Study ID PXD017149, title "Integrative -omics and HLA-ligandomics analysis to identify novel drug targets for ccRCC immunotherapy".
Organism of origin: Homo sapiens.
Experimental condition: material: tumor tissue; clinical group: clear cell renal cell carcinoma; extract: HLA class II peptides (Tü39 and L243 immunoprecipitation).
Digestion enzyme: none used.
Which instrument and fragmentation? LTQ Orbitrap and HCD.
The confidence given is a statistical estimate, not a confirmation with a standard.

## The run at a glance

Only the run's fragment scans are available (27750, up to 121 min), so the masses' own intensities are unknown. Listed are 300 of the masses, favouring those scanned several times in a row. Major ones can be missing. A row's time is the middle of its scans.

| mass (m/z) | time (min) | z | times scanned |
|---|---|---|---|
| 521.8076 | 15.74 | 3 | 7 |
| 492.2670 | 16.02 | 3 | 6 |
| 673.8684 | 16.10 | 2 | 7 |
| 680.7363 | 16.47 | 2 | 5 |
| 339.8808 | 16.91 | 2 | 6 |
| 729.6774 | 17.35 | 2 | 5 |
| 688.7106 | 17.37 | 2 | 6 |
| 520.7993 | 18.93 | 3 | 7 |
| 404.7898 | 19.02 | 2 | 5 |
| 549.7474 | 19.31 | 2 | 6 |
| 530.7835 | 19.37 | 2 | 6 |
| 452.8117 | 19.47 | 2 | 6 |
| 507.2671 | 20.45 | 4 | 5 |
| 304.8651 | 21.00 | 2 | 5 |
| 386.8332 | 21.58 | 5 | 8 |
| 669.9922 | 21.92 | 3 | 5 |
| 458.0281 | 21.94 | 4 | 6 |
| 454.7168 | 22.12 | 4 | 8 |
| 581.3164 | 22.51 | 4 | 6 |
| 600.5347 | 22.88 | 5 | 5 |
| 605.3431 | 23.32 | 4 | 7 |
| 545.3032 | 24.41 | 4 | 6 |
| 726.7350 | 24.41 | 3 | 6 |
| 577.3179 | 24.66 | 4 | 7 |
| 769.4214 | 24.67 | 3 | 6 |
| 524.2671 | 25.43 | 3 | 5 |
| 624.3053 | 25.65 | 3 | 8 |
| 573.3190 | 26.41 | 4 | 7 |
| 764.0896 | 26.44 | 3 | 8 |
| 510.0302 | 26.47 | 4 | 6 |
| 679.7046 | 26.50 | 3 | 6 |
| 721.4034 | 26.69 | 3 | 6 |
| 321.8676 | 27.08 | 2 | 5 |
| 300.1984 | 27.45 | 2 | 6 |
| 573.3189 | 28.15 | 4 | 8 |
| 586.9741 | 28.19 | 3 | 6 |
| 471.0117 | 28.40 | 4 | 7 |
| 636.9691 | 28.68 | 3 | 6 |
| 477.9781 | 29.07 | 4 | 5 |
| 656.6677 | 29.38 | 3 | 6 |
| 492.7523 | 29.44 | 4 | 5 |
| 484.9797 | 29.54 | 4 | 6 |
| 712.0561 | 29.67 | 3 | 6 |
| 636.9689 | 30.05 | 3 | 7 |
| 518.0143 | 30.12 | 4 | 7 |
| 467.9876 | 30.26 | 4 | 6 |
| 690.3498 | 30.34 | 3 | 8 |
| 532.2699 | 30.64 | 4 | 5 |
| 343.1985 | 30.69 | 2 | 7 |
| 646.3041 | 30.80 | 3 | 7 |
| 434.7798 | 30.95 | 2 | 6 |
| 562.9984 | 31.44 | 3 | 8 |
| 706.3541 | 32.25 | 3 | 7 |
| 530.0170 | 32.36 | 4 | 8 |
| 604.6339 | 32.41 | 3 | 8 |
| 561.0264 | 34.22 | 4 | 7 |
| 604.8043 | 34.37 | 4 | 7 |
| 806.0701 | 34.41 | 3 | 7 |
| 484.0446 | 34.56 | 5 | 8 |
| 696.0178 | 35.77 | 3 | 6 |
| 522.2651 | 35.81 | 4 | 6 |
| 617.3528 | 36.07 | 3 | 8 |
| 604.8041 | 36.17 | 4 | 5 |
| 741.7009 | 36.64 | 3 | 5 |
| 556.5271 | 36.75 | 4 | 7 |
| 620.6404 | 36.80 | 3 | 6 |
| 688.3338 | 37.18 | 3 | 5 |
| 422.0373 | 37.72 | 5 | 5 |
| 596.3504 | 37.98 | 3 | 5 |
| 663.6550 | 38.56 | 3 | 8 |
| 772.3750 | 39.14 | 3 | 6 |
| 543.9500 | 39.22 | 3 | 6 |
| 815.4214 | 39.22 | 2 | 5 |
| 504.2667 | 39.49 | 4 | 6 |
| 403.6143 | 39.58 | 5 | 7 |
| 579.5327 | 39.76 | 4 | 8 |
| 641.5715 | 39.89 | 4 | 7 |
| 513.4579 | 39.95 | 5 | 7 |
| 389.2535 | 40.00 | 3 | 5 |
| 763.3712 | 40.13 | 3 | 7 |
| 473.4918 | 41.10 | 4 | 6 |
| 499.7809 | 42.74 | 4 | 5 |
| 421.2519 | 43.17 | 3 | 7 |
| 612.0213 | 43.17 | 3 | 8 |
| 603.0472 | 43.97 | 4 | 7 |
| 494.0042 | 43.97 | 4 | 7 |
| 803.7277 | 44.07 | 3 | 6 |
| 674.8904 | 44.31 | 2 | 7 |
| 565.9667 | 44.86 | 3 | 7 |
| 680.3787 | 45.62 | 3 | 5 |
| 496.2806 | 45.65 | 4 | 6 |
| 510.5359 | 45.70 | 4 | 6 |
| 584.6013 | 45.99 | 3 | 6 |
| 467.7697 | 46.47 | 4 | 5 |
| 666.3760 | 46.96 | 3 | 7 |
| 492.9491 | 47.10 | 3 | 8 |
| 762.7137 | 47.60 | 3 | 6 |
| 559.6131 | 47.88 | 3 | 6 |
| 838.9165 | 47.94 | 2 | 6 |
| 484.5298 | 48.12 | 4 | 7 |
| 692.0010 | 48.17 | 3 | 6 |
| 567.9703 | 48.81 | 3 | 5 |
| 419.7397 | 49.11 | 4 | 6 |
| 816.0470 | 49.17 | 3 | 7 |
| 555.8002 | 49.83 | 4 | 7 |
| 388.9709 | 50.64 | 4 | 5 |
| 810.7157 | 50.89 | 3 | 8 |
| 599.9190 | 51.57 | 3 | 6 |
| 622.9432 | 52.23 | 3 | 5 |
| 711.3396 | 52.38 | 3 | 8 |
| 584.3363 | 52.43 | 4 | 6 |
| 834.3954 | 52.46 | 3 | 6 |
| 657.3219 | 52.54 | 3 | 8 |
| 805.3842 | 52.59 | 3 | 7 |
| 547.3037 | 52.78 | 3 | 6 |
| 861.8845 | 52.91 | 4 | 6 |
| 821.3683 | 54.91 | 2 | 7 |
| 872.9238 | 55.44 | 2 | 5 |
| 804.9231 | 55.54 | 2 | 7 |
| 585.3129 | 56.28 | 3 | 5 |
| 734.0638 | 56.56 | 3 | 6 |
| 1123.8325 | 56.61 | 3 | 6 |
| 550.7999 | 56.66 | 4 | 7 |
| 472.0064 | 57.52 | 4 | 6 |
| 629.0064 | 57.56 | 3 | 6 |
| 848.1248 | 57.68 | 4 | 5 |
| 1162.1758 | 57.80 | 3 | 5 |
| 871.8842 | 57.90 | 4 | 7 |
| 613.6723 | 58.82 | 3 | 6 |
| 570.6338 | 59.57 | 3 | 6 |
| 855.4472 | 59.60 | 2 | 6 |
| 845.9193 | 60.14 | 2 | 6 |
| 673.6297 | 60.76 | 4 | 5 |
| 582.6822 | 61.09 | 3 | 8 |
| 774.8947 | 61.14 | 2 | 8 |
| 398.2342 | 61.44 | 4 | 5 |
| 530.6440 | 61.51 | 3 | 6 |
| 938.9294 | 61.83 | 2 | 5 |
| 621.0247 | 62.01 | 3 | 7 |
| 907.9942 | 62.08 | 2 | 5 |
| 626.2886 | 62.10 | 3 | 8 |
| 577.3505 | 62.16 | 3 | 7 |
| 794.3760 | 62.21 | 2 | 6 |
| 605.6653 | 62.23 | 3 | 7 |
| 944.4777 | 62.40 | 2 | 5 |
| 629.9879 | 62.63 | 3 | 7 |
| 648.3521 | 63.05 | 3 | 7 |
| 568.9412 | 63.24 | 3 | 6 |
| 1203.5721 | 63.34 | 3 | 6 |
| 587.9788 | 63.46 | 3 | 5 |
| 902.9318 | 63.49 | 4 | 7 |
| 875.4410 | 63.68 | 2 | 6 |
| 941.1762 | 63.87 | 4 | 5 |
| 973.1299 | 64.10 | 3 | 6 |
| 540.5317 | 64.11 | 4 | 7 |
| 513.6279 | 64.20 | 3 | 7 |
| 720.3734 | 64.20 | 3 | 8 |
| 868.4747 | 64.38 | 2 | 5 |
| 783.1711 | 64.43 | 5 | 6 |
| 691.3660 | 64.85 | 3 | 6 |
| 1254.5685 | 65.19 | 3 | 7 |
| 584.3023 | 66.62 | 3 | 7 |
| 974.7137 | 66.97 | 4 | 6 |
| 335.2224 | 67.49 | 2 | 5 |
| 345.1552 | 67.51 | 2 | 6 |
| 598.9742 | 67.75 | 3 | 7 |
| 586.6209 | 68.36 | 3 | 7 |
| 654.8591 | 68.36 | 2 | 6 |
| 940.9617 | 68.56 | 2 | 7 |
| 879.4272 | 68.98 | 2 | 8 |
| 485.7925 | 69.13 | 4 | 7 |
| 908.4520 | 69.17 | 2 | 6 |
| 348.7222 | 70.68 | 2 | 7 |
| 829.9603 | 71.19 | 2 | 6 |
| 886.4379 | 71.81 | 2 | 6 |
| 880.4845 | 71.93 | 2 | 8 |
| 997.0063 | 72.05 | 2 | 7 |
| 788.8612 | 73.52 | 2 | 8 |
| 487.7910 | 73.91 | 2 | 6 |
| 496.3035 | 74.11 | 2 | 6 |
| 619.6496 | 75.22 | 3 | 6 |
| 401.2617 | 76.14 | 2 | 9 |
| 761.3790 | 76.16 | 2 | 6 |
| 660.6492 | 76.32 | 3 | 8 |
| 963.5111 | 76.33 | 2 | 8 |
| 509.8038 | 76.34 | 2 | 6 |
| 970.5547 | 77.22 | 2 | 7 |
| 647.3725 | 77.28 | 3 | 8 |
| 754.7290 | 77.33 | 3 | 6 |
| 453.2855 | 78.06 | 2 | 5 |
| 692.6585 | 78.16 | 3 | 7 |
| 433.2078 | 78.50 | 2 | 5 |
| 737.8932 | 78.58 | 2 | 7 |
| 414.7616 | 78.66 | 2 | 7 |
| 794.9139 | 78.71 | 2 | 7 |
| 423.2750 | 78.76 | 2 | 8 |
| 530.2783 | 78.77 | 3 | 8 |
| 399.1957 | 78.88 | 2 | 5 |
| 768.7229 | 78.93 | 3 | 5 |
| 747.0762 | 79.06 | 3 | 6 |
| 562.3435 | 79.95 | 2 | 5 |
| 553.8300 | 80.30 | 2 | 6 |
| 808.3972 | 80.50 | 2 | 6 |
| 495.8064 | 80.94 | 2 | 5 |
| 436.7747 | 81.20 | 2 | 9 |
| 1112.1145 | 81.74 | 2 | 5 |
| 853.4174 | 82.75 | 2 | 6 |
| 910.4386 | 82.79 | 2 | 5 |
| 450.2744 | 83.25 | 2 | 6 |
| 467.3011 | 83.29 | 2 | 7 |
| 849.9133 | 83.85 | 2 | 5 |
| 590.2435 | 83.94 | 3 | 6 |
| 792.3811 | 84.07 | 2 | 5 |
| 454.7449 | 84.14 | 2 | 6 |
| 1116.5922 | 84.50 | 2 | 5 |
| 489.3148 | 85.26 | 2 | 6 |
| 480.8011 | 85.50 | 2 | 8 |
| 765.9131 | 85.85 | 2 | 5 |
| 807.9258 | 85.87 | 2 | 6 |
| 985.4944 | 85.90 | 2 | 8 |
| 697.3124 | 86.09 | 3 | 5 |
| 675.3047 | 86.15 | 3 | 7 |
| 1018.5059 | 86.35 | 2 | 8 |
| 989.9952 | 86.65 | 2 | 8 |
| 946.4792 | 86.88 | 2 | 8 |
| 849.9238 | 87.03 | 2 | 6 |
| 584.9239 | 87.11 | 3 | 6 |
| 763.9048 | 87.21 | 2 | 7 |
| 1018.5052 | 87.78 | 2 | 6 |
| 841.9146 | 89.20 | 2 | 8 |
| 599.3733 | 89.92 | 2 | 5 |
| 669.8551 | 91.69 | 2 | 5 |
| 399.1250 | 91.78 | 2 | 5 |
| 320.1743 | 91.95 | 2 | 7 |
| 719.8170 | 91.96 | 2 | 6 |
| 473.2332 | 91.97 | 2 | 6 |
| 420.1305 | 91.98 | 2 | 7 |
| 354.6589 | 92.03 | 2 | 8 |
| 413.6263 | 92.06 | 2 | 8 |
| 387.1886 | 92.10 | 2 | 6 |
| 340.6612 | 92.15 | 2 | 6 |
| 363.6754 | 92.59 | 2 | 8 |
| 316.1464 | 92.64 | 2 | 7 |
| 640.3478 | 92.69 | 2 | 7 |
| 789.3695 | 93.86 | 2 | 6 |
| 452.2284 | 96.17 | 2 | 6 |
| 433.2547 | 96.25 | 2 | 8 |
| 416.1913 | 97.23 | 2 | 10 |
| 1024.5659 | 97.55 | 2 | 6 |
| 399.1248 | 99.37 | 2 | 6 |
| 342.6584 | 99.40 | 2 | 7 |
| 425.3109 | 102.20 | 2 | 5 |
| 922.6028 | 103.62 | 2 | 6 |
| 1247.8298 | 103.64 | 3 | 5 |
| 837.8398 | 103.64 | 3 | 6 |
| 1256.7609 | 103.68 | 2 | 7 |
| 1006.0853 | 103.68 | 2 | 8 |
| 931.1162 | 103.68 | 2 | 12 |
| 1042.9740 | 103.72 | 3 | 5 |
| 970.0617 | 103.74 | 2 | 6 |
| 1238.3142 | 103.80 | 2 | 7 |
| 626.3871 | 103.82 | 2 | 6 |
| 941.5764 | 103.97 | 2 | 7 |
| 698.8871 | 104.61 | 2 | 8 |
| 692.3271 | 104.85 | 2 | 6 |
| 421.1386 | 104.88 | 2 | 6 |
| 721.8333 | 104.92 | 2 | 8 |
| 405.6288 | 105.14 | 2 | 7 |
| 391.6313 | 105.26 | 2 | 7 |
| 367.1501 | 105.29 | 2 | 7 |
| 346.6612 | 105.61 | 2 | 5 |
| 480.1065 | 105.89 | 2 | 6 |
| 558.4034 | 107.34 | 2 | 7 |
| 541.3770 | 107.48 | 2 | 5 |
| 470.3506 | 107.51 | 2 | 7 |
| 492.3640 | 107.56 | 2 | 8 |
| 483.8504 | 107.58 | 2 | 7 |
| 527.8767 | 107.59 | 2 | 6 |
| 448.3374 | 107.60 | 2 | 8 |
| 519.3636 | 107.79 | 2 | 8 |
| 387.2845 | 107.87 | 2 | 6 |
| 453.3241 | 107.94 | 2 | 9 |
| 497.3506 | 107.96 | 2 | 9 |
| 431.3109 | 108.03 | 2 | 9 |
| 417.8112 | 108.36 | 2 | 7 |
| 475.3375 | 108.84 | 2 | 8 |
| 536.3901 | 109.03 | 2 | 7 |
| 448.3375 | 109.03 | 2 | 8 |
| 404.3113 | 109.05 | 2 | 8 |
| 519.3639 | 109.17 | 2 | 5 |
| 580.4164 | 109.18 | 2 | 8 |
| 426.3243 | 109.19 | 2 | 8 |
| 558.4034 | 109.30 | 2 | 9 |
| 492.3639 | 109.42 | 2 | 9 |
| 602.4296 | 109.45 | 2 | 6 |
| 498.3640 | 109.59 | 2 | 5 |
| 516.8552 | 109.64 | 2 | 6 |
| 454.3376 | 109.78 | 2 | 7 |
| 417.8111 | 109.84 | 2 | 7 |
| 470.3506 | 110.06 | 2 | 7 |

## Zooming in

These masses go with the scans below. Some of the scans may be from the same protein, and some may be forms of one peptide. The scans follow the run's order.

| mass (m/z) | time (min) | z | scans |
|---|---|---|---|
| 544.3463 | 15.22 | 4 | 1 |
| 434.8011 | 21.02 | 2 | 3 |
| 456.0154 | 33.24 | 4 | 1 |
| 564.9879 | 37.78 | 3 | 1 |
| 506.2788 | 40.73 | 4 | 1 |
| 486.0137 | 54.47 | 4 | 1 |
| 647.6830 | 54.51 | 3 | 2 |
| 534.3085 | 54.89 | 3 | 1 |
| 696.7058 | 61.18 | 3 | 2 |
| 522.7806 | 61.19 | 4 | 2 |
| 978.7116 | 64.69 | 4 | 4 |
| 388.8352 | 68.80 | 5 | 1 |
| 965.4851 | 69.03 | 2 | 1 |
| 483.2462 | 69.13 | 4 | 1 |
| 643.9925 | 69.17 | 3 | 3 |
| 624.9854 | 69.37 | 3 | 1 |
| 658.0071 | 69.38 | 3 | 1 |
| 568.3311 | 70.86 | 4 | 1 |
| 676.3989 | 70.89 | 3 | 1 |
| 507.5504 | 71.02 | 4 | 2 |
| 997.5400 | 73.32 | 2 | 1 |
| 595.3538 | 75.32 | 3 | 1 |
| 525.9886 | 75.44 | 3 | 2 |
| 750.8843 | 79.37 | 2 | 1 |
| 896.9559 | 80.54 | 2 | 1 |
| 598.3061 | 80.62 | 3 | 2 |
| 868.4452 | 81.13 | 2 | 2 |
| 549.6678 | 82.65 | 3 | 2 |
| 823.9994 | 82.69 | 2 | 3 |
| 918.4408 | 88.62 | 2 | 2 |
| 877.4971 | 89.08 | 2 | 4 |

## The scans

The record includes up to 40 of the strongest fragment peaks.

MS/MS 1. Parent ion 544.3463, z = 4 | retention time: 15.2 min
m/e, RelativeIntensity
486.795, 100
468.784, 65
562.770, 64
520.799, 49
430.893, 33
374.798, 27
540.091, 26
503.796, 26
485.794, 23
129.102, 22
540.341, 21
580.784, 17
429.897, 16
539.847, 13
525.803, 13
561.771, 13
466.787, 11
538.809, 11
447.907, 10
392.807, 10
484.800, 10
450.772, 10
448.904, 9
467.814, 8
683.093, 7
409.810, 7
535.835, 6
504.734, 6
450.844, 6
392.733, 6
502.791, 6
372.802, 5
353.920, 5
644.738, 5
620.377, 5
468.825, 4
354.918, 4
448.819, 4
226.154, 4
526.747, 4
Peak annotations:
mz,ion
620.377,y_11++
129.102,y_1-H2O
226.154,y_2-H2O
539.847,p-H2O++++
540.091,p-NH3++++
540.341,p-NH3++++ 13C
Proposed peptide: VVRKPLNKEGKKPRTKAPK
Est. probability: 60%
Protein: Small ribosomal subunit protein eS6 (RPS6, P62753), if the peptide is right

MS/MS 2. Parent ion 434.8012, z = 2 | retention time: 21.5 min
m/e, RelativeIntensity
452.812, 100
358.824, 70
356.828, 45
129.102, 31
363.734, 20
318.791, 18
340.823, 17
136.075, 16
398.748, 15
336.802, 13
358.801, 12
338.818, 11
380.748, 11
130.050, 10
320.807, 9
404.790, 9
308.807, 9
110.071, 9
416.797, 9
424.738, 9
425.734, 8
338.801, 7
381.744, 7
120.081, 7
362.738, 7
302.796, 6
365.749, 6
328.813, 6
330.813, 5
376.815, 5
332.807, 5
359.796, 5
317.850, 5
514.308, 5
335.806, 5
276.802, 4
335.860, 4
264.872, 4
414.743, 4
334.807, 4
Peak annotations: none made
Proposed peptide: no confident match

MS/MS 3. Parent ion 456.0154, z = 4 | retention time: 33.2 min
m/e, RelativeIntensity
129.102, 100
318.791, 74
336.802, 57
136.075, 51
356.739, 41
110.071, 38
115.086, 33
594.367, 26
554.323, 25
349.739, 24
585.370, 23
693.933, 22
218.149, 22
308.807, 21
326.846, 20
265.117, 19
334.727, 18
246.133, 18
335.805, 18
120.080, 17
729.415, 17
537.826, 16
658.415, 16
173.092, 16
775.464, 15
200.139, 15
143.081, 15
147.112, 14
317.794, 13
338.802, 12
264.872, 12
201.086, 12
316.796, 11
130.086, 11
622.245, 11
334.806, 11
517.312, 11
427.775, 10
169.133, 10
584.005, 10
Peak annotations:
mz,ion
147.112,y_1
218.149,y_2
537.826,y_9++
594.367,y_10++
658.415,y_11++
693.933,y_12++
775.464,y_13++
517.312,y_13+++
584.005,y_15+++
143.081,b_2
129.102,y_1-H2O
130.086,y_1-NH3
200.139,y_2-H2O
729.415,b_13-NH3++
115.086,a_2
136.075,Imm-Y
Proposed peptide: AAEYAKLLAKRMKEAK
Est. probability: 99%
Protein: Small ribosomal subunit protein eS6 (RPS6, P62753)

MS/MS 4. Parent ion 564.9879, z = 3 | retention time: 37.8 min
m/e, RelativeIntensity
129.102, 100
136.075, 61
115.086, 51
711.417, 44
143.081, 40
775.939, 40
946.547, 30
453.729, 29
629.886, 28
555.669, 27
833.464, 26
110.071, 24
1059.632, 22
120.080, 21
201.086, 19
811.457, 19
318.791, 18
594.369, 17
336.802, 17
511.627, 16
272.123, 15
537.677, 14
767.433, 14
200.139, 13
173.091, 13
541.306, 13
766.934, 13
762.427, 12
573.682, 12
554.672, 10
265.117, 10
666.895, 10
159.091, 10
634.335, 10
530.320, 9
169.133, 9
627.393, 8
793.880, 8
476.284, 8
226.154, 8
Compared with scan 3, the neutral mass is about 128.09 Da lighter. Shared peaks include that scan's b_2. Shifted by that mass, divided by the ion's charge: that scan's y_11++ to 594.369 (y_10++ here), y_12++ to 629.886 (y_11++ here), y_13++ to 711.417 (y_12++ here), y_15+++ to 541.306 (y_14+++ here).
Peak annotations:
mz,ion
634.335,y_5
762.427,y_6
833.464,y_7
946.547,y_8
594.369,y_10++
629.886,y_11++
711.417,y_12++
775.939,y_13++
811.457,y_14++
541.306,y_14+++
143.081,b_2
272.123,b_3
201.086,y_2-H2O
766.934,y_13-H2O++
767.433,y_13-NH3++
115.086,a_2
200.139,internal-AK
476.284,internal-YAKL
136.075,Imm-Y
Proposed peptide: AAEYAKLLAKRMKEA
Est. probability: 99%
Protein: Small ribosomal subunit protein eS6 (RPS6, P62753)

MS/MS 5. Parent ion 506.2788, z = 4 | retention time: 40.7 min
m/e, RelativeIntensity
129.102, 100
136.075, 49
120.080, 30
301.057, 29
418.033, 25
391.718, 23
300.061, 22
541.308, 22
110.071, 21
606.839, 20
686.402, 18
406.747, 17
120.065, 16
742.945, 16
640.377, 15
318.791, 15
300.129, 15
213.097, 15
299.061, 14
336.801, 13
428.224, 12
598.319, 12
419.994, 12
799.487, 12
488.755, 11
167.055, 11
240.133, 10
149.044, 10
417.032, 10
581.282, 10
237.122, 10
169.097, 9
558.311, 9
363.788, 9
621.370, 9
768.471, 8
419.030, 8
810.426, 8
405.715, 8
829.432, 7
Peak annotations:
mz,ion
213.097,y_2
300.129,y_3
428.224,y_4
541.308,y_5
640.377,y_6
768.471,y_7
558.311,y_10++
606.839,y_11++
598.319,y_15+++
810.426,b_6
405.715,b_6++
581.282,internal-NRYF
110.071,Imm-H
120.080,Imm-F
136.075,Imm-Y
Proposed peptide: TKNRYFPAFEKVLKSHG
Est. probability: 98%
Protein: Glutathione S-transferase A2 (GSTA2, P09210)

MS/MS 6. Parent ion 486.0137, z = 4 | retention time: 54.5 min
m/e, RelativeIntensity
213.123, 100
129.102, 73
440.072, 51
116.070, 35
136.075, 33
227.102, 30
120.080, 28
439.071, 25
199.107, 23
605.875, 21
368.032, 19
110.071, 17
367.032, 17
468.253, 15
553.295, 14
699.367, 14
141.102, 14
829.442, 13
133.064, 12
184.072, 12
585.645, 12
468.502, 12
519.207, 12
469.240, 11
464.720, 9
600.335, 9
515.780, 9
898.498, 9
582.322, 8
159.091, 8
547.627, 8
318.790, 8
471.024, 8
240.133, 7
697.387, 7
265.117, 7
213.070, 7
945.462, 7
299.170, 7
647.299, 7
Peak annotations:
mz,ion
116.070,y_1
213.123,y_2
699.367,y_6
468.253,y_16++++
141.102,a_2
299.170,internal-IAN
519.207,internal-PEYE
647.299,internal-PEYEK
136.075,Imm-Y
468.502,y_16++++ 13C
Proposed peptide: APEYEKIANILKDKDPP
Est. probability: 60%
Protein: Protein disulfide-isomerase A4 (PDIA4, P13667), if the peptide is right

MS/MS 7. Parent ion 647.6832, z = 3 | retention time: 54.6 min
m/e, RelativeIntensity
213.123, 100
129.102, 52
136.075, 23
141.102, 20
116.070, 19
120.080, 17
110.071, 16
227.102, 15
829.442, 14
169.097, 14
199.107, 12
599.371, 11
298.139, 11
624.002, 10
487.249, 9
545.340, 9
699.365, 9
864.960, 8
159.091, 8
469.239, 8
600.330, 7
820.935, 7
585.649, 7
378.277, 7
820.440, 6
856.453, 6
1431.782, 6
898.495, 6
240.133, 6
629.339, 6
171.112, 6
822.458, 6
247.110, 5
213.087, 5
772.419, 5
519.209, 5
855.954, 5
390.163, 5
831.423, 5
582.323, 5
Peak annotations:
mz,ion
116.070,y_1
213.123,y_2
699.365,y_6
822.458,y_14++
624.002,y_16+++
169.097,b_2
298.139,b_3
831.423,b_7
864.960,b_15++
855.954,b_15-H2O++
856.453,b_15-NH3++
141.102,a_2
199.107,internal-PE-CO
213.087,internal-DP
227.102,internal-PE
390.163,internal-PEY
487.249,internal-KDKD
519.209,internal-PEYE
136.075,Imm-Y
Proposed peptide: APEYEKIANILKDKDPP
Est. probability: 90%
Protein: Protein disulfide-isomerase A4 (PDIA4, P13667)

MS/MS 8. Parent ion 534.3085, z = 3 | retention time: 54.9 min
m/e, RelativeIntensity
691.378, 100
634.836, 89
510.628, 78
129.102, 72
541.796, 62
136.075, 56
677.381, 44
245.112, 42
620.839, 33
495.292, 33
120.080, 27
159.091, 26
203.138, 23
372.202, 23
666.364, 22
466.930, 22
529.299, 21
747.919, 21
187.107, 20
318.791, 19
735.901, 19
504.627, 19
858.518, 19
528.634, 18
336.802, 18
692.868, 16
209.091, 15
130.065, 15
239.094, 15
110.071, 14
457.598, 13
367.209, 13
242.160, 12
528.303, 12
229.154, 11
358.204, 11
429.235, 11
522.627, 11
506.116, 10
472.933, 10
Peak annotations:
mz,ion
203.138,y_2
858.518,y_7
666.364,y_11++
242.160,b_4++
372.202,b_6++
735.901,y_12-NH3++
541.796,b_9-NH3++
634.836,b_10-NH3++
691.378,b_11-NH3++
747.919,b_12-NH3++
528.303,p-H2O+++
528.634,p-NH3+++
159.091,Imm-W
Proposed peptide: IRGRMESIRWLLA
Est. probability: 90%
Protein: Glutathione S-transferase A2 (GSTA2, P09210)

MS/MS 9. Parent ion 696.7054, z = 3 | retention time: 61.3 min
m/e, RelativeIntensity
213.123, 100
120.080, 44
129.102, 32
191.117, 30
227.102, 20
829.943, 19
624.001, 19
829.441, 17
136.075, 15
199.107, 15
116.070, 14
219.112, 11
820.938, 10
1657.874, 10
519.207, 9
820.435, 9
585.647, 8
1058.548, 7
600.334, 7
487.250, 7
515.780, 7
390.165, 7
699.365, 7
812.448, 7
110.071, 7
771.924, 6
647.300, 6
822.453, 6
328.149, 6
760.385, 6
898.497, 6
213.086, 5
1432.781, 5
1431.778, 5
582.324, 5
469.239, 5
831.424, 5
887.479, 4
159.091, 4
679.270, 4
Compared with scan 7, the neutral mass is about 147.07 Da heavier. Recurring here: that scan's y_1, y_2, y_6, y_14++ and y_16+++.
Peak annotations:
mz,ion
116.070,y_1
213.123,y_2
328.149,y_3
699.365,y_6
812.448,y_7
822.453,y_14++
624.001,y_16+++
219.112,b_2
191.117,a_2
199.107,internal-PE-CO
213.086,internal-DP
227.102,internal-PE
390.165,internal-PEY
487.250,internal-KDKD
519.207,internal-PEYE
647.300,internal-PEYEK
760.385,internal-PEYEKI
120.080,Imm-F
136.075,Imm-Y
Proposed peptide: FAPEYEKIANILKDKDPP
Est. probability: 90%
Protein: Protein disulfide-isomerase A4 (PDIA4, P13667)

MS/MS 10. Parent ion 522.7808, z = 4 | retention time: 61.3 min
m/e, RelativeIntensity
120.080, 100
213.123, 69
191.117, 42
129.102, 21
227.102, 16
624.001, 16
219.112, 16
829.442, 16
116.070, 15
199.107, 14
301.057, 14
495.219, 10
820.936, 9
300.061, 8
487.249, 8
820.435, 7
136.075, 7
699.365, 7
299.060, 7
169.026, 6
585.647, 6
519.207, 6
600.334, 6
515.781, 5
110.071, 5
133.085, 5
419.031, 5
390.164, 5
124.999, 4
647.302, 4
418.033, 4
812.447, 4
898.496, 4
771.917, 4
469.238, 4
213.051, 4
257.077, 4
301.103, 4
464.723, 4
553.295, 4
The same neutral mass as scan 9, at another charge and at about the same time. Shared peaks include that scan's b_2, y_1, y_2, y_6, y_7 and y_16+++.
Peak annotations:
mz,ion
116.070,y_1
213.123,y_2
699.365,y_6
812.447,y_7
624.001,y_16+++
219.112,b_2
191.117,a_2
199.107,internal-PE-CO
227.102,internal-PE
390.164,internal-PEY
487.249,internal-KDKD
519.207,internal-PEYE
647.302,internal-PEYEK
120.080,Imm-F
136.075,Imm-Y
Proposed peptide: FAPEYEKIANILKDKDPP
Est. probability: 90%
Protein: Protein disulfide-isomerase A4 (PDIA4, P13667)

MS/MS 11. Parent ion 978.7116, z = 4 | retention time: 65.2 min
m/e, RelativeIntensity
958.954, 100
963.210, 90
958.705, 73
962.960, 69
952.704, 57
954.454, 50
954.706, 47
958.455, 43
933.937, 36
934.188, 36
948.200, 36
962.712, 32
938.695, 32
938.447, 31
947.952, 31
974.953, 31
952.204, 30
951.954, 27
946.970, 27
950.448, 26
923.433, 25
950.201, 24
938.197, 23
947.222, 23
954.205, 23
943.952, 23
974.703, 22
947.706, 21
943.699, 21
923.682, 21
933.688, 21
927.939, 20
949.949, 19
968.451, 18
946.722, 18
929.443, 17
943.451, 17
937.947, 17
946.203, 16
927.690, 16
Peak annotations: none made
Proposed peptide: unassigned

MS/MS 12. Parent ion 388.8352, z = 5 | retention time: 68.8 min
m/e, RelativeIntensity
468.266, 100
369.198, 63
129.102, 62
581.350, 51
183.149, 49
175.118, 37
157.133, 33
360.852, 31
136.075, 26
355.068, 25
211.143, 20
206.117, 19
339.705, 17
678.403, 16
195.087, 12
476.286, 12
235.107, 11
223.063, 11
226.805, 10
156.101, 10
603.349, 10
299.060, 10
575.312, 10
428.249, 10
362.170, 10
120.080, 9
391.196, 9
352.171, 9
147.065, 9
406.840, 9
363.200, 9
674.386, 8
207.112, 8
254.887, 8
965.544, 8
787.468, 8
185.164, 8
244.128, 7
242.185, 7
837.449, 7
Peak annotations:
mz,ion
175.118,y_1
369.198,y_3
468.266,y_4
581.350,y_5
678.403,y_6
339.705,y_6++
226.805,y_6+++
428.249,b_4
575.312,b_5
674.386,b_6
787.468,b_7
352.171,y_3-NH3
206.117,b_4-NH3++
157.133,a_2
183.149,internal-LP-CO
195.087,internal-GH
207.112,internal-YA-CO
211.143,internal-LP
235.107,internal-YA
242.185,internal-IK
244.128,internal-KD
362.170,internal-DFV
363.200,internal-KYA
391.196,internal-KDF
476.286,internal-LKYA
120.080,Imm-F
136.075,Imm-Y
Proposed peptide: AIKDFVLKYALPLVGHR
Est. probability: 99%
Protein: Protein disulfide-isomerase A4 (PDIA4, P13667)

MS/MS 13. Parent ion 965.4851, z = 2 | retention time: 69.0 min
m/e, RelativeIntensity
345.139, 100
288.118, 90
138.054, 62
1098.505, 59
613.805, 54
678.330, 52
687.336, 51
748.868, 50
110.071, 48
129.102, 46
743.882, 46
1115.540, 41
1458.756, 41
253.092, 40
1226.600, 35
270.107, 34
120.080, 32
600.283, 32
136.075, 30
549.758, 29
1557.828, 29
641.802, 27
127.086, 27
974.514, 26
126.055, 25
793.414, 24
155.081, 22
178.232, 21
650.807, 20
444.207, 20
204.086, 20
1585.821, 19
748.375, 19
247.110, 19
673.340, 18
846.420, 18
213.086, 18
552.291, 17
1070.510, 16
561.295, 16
Peak annotations:
mz,ion
288.118,y_3
345.139,y_4
444.207,y_5
253.092,b_2
1098.505,b_8
549.758,b_8++
1226.600,b_9
613.805,b_9++
687.336,b_10++
743.882,b_11++
1585.821,b_12
793.414,b_12++
270.107,y_3-H2O
678.330,b_10-H2O++
1070.510,a_8
1557.828,a_12
127.086,internal-GP-CO
155.081,internal-GP
213.086,internal-PD
110.071,Imm-H
120.080,Imm-F
Proposed peptide: HDIRWNFEKFLVGPDG
Est. probability: 90%
Protein: Glutathione peroxidase 3 (GPX3, P22352) (or a close relative)

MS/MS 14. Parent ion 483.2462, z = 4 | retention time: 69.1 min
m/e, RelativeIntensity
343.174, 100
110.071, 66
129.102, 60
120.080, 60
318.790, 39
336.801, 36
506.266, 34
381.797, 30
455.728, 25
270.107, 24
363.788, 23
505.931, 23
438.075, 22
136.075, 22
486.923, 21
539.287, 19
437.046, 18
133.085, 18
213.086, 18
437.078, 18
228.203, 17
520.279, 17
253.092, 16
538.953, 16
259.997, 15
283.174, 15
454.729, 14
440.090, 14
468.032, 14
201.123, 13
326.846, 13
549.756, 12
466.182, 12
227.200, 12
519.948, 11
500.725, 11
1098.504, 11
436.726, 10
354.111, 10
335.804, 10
The same neutral mass as scan 13, in a different charge state and at about the same time. The peaks in common include that scan's b_2, b_8 and b_8++.
Peak annotations:
mz,ion
253.092,b_2
1098.504,b_8
549.756,b_8++
270.107,y_3-H2O
539.287,y_6-H2O
110.071,Imm-H
120.080,Imm-F
Proposed peptide: HDIRWNFEKFLVGPDG
Est. probability: 60%
Protein: Glutathione peroxidase 3 (GPX3, P22352) (or a close relative), if the peptide is right

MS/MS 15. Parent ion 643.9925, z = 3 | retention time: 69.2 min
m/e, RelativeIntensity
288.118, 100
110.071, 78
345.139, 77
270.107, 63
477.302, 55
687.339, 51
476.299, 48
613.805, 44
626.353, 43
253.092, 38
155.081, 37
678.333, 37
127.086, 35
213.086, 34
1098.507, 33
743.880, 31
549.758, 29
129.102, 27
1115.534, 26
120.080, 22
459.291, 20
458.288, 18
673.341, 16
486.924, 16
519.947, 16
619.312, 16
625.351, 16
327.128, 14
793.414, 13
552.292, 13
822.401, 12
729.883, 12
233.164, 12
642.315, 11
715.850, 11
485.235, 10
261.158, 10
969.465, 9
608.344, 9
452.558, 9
The same neutral mass as scan 13, at another charge and at about the same time. Shared peaks include scan 13's b_8, b_8++, b_9++, b_10++, b_11++, b_12++, y_3 and y_4.
Peak annotations:
mz,ion
288.118,y_3
345.139,y_4
253.092,b_2
822.401,b_6
969.465,b_7
485.235,b_7++
1098.507,b_8
549.758,b_8++
613.805,b_9++
687.339,b_10++
743.880,b_11++
793.414,b_12++
270.107,y_3-H2O
327.128,y_4-H2O
678.333,b_10-H2O++
127.086,internal-GP-CO
155.081,internal-GP
213.086,internal-PD
233.164,internal-FL-CO
261.158,internal-FL
110.071,Imm-H
120.080,Imm-F
Proposed peptide: HDIRWNFEKFLVGPDG
Est. probability: 99%
Protein: Glutathione peroxidase 3 (GPX3, P22352) (or a close relative)

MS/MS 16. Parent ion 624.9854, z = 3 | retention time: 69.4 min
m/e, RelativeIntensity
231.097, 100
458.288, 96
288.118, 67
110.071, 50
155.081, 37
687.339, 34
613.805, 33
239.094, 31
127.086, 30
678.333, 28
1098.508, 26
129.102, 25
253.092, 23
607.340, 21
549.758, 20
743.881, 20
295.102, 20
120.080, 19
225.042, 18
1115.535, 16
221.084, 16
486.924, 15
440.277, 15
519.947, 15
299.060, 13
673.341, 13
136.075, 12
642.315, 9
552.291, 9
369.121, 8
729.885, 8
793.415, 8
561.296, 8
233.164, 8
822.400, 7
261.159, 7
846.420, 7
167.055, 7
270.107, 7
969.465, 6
Against scan 13, this peptide measures about 57.02 Da lighter. Shared peaks include scan 13's b_2, b_8, b_8++, b_9++, b_10++, b_11++ and b_12++. Shifted by that mass: scan 13's y_3 to 231.097 (y_2 here), y_4 to 288.118 (y_3 here).
Peak annotations:
mz,ion
231.097,y_2
288.118,y_3
253.092,b_2
822.400,b_6
969.465,b_7
1098.508,b_8
549.758,b_8++
613.805,b_9++
687.339,b_10++
743.881,b_11++
793.415,b_12++
270.107,y_3-H2O
678.333,b_10-H2O++
127.086,internal-GP-CO
155.081,internal-GP
233.164,internal-FL-CO
261.159,internal-FL
110.071,Imm-H
120.080,Imm-F
Proposed peptide: HDIRWNFEKFLVGPD
Est. probability: 99%
Protein: Glutathione peroxidase 3 (GPX3, P22352) (or a close relative)

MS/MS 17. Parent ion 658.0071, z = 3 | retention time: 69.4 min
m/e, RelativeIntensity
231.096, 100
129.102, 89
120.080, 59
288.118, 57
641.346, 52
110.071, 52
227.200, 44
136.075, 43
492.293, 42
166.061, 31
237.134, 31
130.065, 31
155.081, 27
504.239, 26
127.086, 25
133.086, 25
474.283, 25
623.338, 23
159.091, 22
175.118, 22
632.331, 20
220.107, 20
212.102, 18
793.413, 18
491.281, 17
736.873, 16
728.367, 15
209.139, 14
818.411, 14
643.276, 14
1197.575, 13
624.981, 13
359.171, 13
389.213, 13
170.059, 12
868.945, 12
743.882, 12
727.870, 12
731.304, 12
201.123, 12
Relative to scan 16, this peptide measures about 99.07 Da heavier. Shared peaks include scan 16's y_2 and y_3. Moved by the same mass, divided by the ion's charge: that scan's b_8 to 1197.575 (b_9 here), b_10++ to 736.873 (b_11++ here), b_11++ to 793.413 (b_12++ here).
Peak annotations:
mz,ion
231.096,y_2
288.118,y_3
624.981,y_15+++
237.134,b_2
1197.575,b_9
736.873,b_11++
793.413,b_12++
727.870,b_11-H2O++
209.139,a_2
110.071,Imm-H
120.080,Imm-F
159.091,Imm-W
728.367,b_11-H2O++ 13C
Proposed peptide: VHDIRWNFEKFLVGPD
Est. probability: 90%
Protein: Glutathione peroxidase 3 (GPX3, P22352) (or a close relative)

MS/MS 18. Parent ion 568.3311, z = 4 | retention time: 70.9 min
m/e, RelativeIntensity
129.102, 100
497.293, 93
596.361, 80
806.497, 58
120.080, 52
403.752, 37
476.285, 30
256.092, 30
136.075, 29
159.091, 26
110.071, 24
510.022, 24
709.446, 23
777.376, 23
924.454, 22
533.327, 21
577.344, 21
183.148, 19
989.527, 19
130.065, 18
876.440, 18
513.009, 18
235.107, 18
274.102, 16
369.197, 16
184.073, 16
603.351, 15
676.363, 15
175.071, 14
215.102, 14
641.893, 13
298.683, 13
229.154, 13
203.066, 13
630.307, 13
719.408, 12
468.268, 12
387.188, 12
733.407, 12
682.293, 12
Peak annotations:
mz,ion
497.293,y_4
596.361,y_5
298.683,y_5++
709.446,y_6
806.497,y_7
403.752,y_7++
577.344,y_10++
203.066,b_2
274.102,b_3
387.188,b_4
630.307,b_6
777.376,b_7
876.440,b_8
989.527,b_9
676.363,b_12++
129.102,y_1-H2O
256.092,b_3-H2O
175.071,a_2
235.107,internal-YA
476.285,internal-LKYA
110.071,Imm-H
120.080,Imm-F
136.075,Imm-Y
Proposed peptide: DSAIKDFVLKYALPLVGHRK
Est. probability: 99%
Protein: Protein disulfide-isomerase A4 (PDIA4, P13667)

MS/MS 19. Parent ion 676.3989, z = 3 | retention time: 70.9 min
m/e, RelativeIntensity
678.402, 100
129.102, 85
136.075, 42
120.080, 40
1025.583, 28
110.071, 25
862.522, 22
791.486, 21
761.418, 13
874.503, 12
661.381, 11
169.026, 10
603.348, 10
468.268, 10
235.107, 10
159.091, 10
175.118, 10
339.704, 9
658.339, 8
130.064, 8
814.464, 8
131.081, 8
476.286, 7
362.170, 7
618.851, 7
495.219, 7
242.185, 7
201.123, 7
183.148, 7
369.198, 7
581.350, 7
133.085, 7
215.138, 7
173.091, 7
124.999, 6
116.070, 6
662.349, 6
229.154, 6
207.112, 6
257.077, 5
Against scan 12, this peptide measures about 87.04 Da heavier. Shared peaks include scan 12's y_1, y_3, y_4, y_5, y_6 and y_6++. Shifted by that mass: scan 12's b_5 to 662.349 (b_6 here), b_6 to 761.418 (b_7 here), b_7 to 874.503 (b_8 here).
Peak annotations:
mz,ion
175.118,y_1
369.198,y_3
468.268,y_4
581.350,y_5
678.402,y_6
339.704,y_6++
791.486,y_7
862.522,y_8
1025.583,y_9
814.464,y_14++
662.349,b_6
761.418,b_7
874.503,b_8
618.851,b_11++
661.381,y_6-NH3
131.081,a_2
207.112,internal-YA-CO
235.107,internal-YA
242.185,internal-IK
362.170,internal-DFV
476.286,internal-LKYA
110.071,Imm-H
120.080,Imm-F
136.075,Imm-Y
Proposed peptide: SAIKDFVLKYALPLVGHR
Est. probability: 99%
Protein: Protein disulfide-isomerase A4 (PDIA4, P13667)

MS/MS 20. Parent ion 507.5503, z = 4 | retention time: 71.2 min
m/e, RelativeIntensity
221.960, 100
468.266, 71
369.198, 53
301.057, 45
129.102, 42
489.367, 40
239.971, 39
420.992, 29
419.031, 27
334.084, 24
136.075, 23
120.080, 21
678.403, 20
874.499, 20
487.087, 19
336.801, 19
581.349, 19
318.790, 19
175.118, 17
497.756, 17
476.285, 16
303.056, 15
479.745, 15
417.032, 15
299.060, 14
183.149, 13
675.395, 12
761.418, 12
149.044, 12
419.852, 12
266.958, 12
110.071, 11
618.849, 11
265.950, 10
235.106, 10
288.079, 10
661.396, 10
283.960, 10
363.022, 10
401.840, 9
Same neutral mass as scan 19, in a different charge state and at about the same time. Recurring here: that scan's b_7, b_8, b_11++, y_1, y_3, y_4, y_5 and y_6.
Peak annotations:
mz,ion
175.118,y_1
369.198,y_3
468.266,y_4
581.349,y_5
678.403,y_6
761.418,b_7
874.499,b_8
618.849,b_11++
675.395,b_12++
476.285,internal-LKYA
110.071,Imm-H
120.080,Imm-F
136.075,Imm-Y
Proposed peptide: SAIKDFVLKYALPLVGHR
Est. probability: 90%
Protein: Protein disulfide-isomerase A4 (PDIA4, P13667)

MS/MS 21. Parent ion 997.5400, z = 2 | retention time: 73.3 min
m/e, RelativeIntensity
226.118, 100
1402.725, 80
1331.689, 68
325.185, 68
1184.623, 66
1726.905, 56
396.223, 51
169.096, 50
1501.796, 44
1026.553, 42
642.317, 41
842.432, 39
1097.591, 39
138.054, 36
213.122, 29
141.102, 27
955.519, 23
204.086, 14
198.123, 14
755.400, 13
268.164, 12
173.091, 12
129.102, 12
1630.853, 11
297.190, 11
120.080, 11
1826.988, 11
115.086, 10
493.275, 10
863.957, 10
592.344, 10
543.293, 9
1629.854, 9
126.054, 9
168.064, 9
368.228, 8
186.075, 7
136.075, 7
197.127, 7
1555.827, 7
Peak annotations:
mz,ion
173.091,y_2
642.317,y_6
755.400,y_7
842.432,y_8
955.519,y_9
1026.553,y_10
1097.591,y_11
1184.623,y_12
1331.689,y_13
1402.725,y_14
1501.796,y_15
1629.854,y_16
1726.905,y_17
863.957,y_17++
169.096,b_2
268.164,b_3
493.275,b_5
592.344,b_6
141.102,a_2
197.127,internal-PV
198.123,internal-PQ-CO
226.118,internal-PQ
325.185,internal-VPQ
396.223,internal-PQVA
543.293,internal-PQVAF
120.080,Imm-F
1630.853,y_16 13C
Proposed peptide: APVPQVAFSAALSLPRSEPG
Est. probability: 99%
Protein: EMILIN-1 (EMILIN1, Q9Y6C2)

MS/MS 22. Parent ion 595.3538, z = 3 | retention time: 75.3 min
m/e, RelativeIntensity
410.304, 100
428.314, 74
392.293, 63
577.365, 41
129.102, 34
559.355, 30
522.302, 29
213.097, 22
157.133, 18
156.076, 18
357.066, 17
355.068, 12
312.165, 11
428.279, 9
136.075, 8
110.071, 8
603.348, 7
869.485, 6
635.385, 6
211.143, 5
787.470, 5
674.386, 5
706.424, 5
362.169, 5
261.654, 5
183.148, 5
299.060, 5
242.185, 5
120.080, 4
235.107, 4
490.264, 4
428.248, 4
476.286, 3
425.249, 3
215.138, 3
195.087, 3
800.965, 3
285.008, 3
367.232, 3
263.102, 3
Compared with scan 12, this peptide measures about 156.10 Da lighter. Recurring here: scan 12's b_4, b_6 and b_7. Moved by the same mass, divided by the ion's charge: scan 12's y_3 to 213.097 (y_2 here), y_4 to 312.165 (y_3 here), y_5 to 425.249 (y_4 here), y_6 to 522.302 (y_5 here), y_6++ to 261.654 (y_5++ here).
Peak annotations:
mz,ion
156.076,y_1
213.097,y_2
312.165,y_3
425.249,y_4
522.302,y_5
261.654,y_5++
635.385,y_6
706.424,y_7
869.485,y_8
428.248,b_4
674.386,b_6
787.470,b_7
195.087,y_2-H2O
157.133,a_2
362.169,internal-DFV
367.232,internal-PLVG
476.286,internal-LKYA
490.264,internal-KDFV
110.071,Imm-H
120.080,Imm-F
136.075,Imm-Y
Proposed peptide: AIKDFVLKYALPLVGH
Est. probability: 99%
Protein: Protein disulfide-isomerase A4 (PDIA4, P13667)

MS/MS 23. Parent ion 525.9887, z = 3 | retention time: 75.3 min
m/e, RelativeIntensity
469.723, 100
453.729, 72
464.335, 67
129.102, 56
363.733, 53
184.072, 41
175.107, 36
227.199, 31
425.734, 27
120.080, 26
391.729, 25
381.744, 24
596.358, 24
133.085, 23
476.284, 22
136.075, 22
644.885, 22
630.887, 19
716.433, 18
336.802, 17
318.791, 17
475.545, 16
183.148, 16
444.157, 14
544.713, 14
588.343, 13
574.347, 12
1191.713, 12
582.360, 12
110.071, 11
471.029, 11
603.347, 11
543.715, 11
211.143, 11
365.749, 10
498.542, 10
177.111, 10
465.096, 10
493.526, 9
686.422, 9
Peak annotations:
mz,ion
175.107,y_2
603.347,b_5
716.433,b_6
1191.713,b_10
596.358,b_10++
644.885,b_11++
120.080,Imm-F
136.075,Imm-Y
Proposed peptide: IKDFVLKYALPLVG
Est. probability: 90%
Protein: Protein disulfide-isomerase A4 (PDIA4, P13667)

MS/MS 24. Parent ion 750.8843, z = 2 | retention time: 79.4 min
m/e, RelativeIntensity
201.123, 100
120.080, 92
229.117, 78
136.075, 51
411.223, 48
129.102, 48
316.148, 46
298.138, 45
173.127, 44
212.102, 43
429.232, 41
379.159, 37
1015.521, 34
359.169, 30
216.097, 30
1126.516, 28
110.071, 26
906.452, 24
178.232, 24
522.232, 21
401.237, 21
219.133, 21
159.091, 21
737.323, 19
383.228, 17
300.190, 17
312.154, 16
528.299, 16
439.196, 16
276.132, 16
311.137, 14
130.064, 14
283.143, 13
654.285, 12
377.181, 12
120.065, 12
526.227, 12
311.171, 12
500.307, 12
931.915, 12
Peak annotations:
mz,ion
120.065,y_1
219.133,y_2
229.117,b_2
316.148,b_3
429.232,b_4
528.299,b_5
906.452,b_8
298.138,b_3-H2O
411.223,b_4-H2O
201.123,a_2
401.237,a_4
500.307,a_5
216.097,internal-SQ
276.132,internal-FQ
283.143,internal-YF-CO
300.190,internal-SLV
311.137,internal-YF
359.169,internal-FQT-H2O
377.181,internal-FQT
379.159,internal-SQY
439.196,internal-QYF
526.227,internal-SQYF
120.080,Imm-F
136.075,Imm-Y
Proposed peptide: VESLVSQYFQTVT
Est. probability: 99%
Protein: Apolipoprotein A-II (APOA2, P02652)

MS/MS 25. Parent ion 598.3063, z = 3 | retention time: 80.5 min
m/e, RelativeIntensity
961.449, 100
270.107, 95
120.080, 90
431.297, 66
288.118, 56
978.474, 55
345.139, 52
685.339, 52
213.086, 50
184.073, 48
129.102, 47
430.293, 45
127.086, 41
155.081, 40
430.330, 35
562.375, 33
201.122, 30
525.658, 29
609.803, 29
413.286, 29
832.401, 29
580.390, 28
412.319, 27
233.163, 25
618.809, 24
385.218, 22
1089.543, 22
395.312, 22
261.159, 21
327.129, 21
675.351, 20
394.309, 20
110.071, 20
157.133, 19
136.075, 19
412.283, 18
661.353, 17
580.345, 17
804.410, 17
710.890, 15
Relative to scan 13, the neutral mass is about 137.06 Da lighter. Shared peaks include scan 13's y_3 and y_4. Shifted by that mass, divided by the ion's charge: scan 13's b_8 to 961.449 (b_7 here), b_9 to 1089.543 (b_8 here), b_10++ to 618.809 (b_9++ here), b_11++ to 675.351 (b_10++ here).
Peak annotations:
mz,ion
288.118,y_3
345.139,y_4
385.218,b_3
685.339,b_5
832.401,b_6
961.449,b_7
1089.543,b_8
618.809,b_9++
675.351,b_10++
270.107,y_3-H2O
327.129,y_4-H2O
609.803,b_9-H2O++
201.122,a_2
804.410,a_6
127.086,internal-GP-CO
155.081,internal-GP
213.086,internal-PD
233.163,internal-FL-CO
261.159,internal-FL
120.080,Imm-F
Proposed peptide: DIRWNFEKFLVGPDG
Est. probability: 99%
Protein: Glutathione peroxidase 3 (GPX3, P22352) (or a close relative)

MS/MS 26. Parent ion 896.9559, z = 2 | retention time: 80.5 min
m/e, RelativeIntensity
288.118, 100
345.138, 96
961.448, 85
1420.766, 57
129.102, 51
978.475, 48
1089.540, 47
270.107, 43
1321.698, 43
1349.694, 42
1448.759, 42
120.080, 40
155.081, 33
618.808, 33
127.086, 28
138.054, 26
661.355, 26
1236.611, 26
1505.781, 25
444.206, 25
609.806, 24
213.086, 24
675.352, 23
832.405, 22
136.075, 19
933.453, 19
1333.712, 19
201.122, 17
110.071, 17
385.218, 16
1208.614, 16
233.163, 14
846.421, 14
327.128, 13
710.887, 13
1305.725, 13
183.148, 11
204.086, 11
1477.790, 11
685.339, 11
The same neutral mass as scan 25, in a different charge state and at about the same time. Shared peaks include that scan's b_5, b_6, b_7, b_8, b_9++, b_10++, y_3 and y_4.
Peak annotations:
mz,ion
288.118,y_3
345.138,y_4
444.206,y_5
385.218,b_3
685.339,b_5
832.405,b_6
961.448,b_7
1089.540,b_8
1236.611,b_9
618.808,b_9++
1349.694,b_10
675.352,b_10++
1448.759,b_11
1505.781,b_12
270.107,y_3-H2O
327.128,y_4-H2O
609.806,b_9-H2O++
201.122,a_2
933.453,a_7
1208.614,a_9
1321.698,a_10
1420.766,a_11
1477.790,a_12
127.086,internal-GP-CO
155.081,internal-GP
213.086,internal-PD
120.080,Imm-F
Proposed peptide: DIRWNFEKFLVGPDG
Est. probability: 99%
Protein: Glutathione peroxidase 3 (GPX3, P22352) (or a close relative)

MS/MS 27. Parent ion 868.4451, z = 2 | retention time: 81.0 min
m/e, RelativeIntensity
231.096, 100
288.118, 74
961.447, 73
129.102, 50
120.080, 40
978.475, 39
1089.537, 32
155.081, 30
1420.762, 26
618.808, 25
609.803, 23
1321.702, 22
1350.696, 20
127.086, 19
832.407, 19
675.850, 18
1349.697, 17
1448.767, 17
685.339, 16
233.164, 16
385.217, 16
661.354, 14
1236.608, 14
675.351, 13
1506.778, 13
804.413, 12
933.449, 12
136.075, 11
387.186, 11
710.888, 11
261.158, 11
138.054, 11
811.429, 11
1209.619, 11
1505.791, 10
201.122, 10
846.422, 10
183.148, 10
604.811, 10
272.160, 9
Relative to scan 25, the neutral mass is about 57.02 Da lighter. Recurring here: scan 25's b_3, b_5, b_6, b_7, b_8, b_9++ and b_10++. Moved by the same mass: that scan's y_3 to 231.096 (y_2 here), y_4 to 288.118 (y_3 here).
Peak annotations:
mz,ion
231.096,y_2
288.118,y_3
387.186,y_4
385.217,b_3
685.339,b_5
832.407,b_6
961.447,b_7
1089.537,b_8
1236.608,b_9
618.808,b_9++
1349.697,b_10
675.351,b_10++
1448.767,b_11
1505.791,b_12
609.803,b_9-H2O++
201.122,a_2
804.413,a_6
933.449,a_7
1321.702,a_10
1420.762,a_11
127.086,internal-GP-CO
155.081,internal-GP
233.164,internal-FL-CO
261.158,internal-FL
120.080,Imm-F
675.850,b_10++ 13C
1350.696,b_10 13C
Proposed peptide: DIRWNFEKFLVGPD
Est. probability: 99%
Protein: Glutathione peroxidase 3 (GPX3, P22352) (or a close relative)

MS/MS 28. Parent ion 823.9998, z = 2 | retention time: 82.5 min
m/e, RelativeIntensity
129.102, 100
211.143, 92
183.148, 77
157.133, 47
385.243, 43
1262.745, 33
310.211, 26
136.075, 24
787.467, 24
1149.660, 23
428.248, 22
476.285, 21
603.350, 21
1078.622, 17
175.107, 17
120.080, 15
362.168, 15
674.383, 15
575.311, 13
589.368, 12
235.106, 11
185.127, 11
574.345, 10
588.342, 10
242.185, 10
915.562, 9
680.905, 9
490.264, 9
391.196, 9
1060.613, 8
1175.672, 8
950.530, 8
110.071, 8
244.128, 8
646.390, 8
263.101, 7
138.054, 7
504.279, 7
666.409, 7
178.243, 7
Compared with scan 23, this peptide measures about 71.04 Da heavier. The peaks in common include scan 23's y_2. Shifted by that mass: scan 23's b_5 to 674.383 (b_6 here), b_6 to 787.467 (b_7 here), b_10 to 1262.745 (b_11 here).
Peak annotations:
mz,ion
175.107,y_2
385.243,y_4
185.127,b_2
428.248,b_4
575.311,b_5
674.383,b_6
787.467,b_7
915.562,b_8
1078.622,b_9
1149.660,b_10
1262.745,b_11
1060.613,b_9-H2O
157.133,a_2
646.390,a_6
310.211,internal-PLV
362.168,internal-DFV
391.196,internal-KDF
476.285,internal-LKYA
490.264,internal-KDFV
504.279,internal-IKDF
120.080,Imm-F
136.075,Imm-Y
Proposed peptide: AIKDFVLKYALPLVG
Est. probability: 99%
Protein: Protein disulfide-isomerase A4 (PDIA4, P13667)

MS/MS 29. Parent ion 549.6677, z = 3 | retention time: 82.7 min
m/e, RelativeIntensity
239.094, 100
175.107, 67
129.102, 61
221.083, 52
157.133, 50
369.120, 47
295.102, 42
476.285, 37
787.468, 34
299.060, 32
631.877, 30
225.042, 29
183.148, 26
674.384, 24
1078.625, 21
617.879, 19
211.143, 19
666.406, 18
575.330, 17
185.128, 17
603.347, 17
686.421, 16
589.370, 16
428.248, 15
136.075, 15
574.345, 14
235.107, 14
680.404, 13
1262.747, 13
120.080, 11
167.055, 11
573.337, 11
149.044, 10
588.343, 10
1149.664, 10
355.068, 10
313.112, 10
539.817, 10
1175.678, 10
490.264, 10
Same neutral mass as scan 28, at another charge and at about the same time. The peaks in common include scan 28's b_2, b_4, b_6, b_7, b_9, b_10, b_11 and y_2.
Peak annotations:
mz,ion
175.107,y_2
185.128,b_2
428.248,b_4
674.384,b_6
787.468,b_7
1078.625,b_9
539.817,b_9++
1149.664,b_10
1262.747,b_11
631.877,b_11++
680.404,b_12++
157.133,a_2
476.285,internal-LKYA
490.264,internal-KDFV
120.080,Imm-F
136.075,Imm-Y
Proposed peptide: AIKDFVLKYALPLVG
Est. probability: 99%
Protein: Protein disulfide-isomerase A4 (PDIA4, P13667)

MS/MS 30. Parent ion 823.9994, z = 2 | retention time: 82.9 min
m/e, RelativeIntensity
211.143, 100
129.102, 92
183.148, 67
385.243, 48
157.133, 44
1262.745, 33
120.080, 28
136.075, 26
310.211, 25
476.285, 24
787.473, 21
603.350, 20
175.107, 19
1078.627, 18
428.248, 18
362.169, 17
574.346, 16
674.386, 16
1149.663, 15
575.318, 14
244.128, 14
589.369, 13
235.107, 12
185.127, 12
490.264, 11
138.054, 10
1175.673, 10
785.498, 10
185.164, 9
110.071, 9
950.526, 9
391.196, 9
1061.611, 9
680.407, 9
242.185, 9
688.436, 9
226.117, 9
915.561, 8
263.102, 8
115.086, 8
The same precursor as scan 28 and at about the same time. The peaks in common include that scan's b_6, b_7, b_8, b_9, b_10, b_11, y_2 and y_4.
Peak annotations:
mz,ion
175.107,y_2
385.243,y_4
185.127,b_2
428.248,b_4
575.318,b_5
674.386,b_6
787.473,b_7
915.561,b_8
1078.627,b_9
1149.663,b_10
1262.745,b_11
680.407,b_12++
1061.611,b_9-NH3
157.133,a_2
310.211,internal-PLV
362.169,internal-DFV
391.196,internal-KDF
476.285,internal-LKYA
490.264,internal-KDFV
120.080,Imm-F
136.075,Imm-Y
Proposed peptide: AIKDFVLKYALPLVG
Est. probability: 99%
Protein: Protein disulfide-isomerase A4 (PDIA4, P13667)

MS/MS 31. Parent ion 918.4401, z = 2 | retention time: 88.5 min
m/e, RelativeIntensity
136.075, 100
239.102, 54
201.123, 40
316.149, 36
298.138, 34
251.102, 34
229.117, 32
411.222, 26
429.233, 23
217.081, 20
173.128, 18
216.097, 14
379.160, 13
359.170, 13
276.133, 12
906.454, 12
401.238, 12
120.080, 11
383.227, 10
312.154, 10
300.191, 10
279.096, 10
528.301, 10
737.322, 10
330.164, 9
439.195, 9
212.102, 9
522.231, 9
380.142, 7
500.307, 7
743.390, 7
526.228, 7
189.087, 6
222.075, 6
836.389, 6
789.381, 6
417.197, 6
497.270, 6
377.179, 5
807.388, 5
Relative to scan 24, this peptide measures about 335.11 Da heavier. Shared peaks include that scan's b_2, b_3, b_4, b_5 and b_8.
Peak annotations:
mz,ion
239.102,y_2
229.117,b_2
316.149,b_3
429.233,b_4
528.301,b_5
743.390,b_7
906.454,b_8
298.138,b_3-H2O
411.222,b_4-H2O
201.123,a_2
401.238,a_4
500.307,a_5
189.087,internal-ES-CO
216.097,internal-SQ
217.081,internal-ES
251.102,internal-DY-CO
276.133,internal-FQ
279.096,internal-DY
300.191,internal-SLV
312.154,internal-ESL-H2O
330.164,internal-ESL
359.170,internal-FQT-H2O
377.179,internal-FQT
379.160,internal-SQY
380.142,internal-TDY
417.197,internal-TVTD
439.195,internal-QYF
526.228,internal-SQYF
120.080,Imm-F
136.075,Imm-Y
Proposed peptide: VESLVSQYFQTVTDYG
Est. probability: 90%
Protein: Apolipoprotein A-II (APOA2, P02652)

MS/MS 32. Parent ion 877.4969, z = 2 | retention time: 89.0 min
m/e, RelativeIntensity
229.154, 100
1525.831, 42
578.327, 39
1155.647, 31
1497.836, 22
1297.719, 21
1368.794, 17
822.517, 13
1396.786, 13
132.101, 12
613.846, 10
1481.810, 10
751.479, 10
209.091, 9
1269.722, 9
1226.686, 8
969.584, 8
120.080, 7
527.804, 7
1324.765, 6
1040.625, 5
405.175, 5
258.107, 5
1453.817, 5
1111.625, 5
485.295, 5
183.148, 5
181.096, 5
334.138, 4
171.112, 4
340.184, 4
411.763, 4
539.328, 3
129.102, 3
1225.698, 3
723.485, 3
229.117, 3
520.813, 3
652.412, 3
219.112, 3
Peak annotations:
mz,ion
132.101,y_1
229.154,y_2
539.328,b_5
652.412,b_6
751.479,b_7
822.517,b_8
411.763,b_8++
969.584,b_9
485.295,b_9++
1040.625,b_10
520.813,b_10++
1155.647,b_11
578.327,b_11++
1226.686,b_12
613.846,b_12++
1297.719,b_13
1396.786,b_14
1525.831,b_15
340.184,y_3-H2O
181.096,b_2-H2O
171.112,a_2
723.485,a_7
1269.722,a_13
1368.794,a_14
1497.836,a_15
219.112,internal-AF
229.117,internal-VE
258.107,internal-ADA
334.138,internal-FAD
405.175,internal-AFAD
120.080,Imm-F
Proposed peptide: TPLARIVAFADAAVEPI
Est. probability: 99%
Protein: Acetyl-CoA acetyltransferase, mitochondrial (ACAT1, P24752)

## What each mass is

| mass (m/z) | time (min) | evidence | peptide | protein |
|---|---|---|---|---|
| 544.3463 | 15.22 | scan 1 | VVRKPLNKEGKKPRTKAPK (uncertain) | RPS6, if the peptide is right |
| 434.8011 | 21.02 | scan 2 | no label | - |
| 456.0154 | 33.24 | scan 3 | AAEYAKLLAKRMKEAK | RPS6 |
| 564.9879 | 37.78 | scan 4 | AAEYAKLLAKRMKEA | RPS6 |
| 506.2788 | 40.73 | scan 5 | TKNRYFPAFEKVLKSHG | GSTA2 |
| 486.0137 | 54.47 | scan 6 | APEYEKIANILKDKDPP (uncertain) | PDIA4, if the peptide is right |
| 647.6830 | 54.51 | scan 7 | APEYEKIANILKDKDPP | PDIA4 |
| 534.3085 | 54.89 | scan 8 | IRGRMESIRWLLA | GSTA2 |
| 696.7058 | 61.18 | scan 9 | FAPEYEKIANILKDKDPP | PDIA4 |
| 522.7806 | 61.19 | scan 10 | FAPEYEKIANILKDKDPP | PDIA4 |
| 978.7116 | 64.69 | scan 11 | no label | - |
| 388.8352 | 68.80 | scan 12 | AIKDFVLKYALPLVGHR | PDIA4 |
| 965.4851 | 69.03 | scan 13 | HDIRWNFEKFLVGPDG | GPX3 (or a close relative) |
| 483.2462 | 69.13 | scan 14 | HDIRWNFEKFLVGPDG (uncertain) | GPX3 (or a close relative), if the peptide is right |
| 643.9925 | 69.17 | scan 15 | HDIRWNFEKFLVGPDG | GPX3 (or a close relative) |
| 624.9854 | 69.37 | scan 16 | HDIRWNFEKFLVGPD | GPX3 (or a close relative) |
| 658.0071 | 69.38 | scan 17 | VHDIRWNFEKFLVGPD | GPX3 (or a close relative) |
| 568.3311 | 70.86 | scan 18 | DSAIKDFVLKYALPLVGHRK | PDIA4 |
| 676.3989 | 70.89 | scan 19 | SAIKDFVLKYALPLVGHR | PDIA4 |
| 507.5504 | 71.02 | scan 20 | SAIKDFVLKYALPLVGHR | PDIA4 |
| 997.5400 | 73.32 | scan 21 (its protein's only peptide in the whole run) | APVPQVAFSAALSLPRSEPG | EMILIN1 (rests on one peptide) |
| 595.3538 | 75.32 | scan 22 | AIKDFVLKYALPLVGH | PDIA4 |
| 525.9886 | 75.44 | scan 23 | IKDFVLKYALPLVG | PDIA4 |
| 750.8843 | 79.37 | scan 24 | VESLVSQYFQTVT | APOA2 |
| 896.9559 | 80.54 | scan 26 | DIRWNFEKFLVGPDG | GPX3 (or a close relative) |
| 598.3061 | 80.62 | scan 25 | DIRWNFEKFLVGPDG | GPX3 (or a close relative) |
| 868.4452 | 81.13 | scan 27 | DIRWNFEKFLVGPD | GPX3 (or a close relative) |
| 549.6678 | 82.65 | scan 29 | AIKDFVLKYALPLVG | PDIA4 |
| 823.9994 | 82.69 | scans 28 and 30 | AIKDFVLKYALPLVG | PDIA4 |
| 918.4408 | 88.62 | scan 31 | VESLVSQYFQTVTDYG | APOA2 |
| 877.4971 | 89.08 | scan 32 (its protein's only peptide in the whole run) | TPLARIVAFADAAVEPI | ACAT1 (rests on one peptide) |

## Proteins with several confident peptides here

- Scans 3 and 4: 2 peptides of Small ribosomal subunit protein eS6 (RPS6, P62753). These scans cover residues 206-221 of its 249 residues. Scan 1 may belong here too.
- Scans 5 and 8: 2 peptides of Glutathione S-transferase A2 (GSTA2, P09210). These scans cover residues 12-24 and 128-144 of its 222 residues.
- Scans 7, 9, 10, 12, 18, 19, 20, 22, 23, 28, 29 and 30: 8 peptides of Protein disulfide-isomerase A4 (PDIA4, P13667). These scans cover residues 97-114 and 382-401 of its 645 residues. Scan 6 may belong here too.
- Scans 13, 15, 16, 17, 25, 26 and 27: 5 peptides of Glutathione peroxidase 3 (GPX3, P22352). These scans cover residues 176-192 of its 226 residues. Each could also come from a close relative. Scan 14 may belong here too.
- Scans 24 and 31: 2 peptides of Apolipoprotein A-II (APOA2, P02652). These scans cover residues 30-45 of its 100 residues.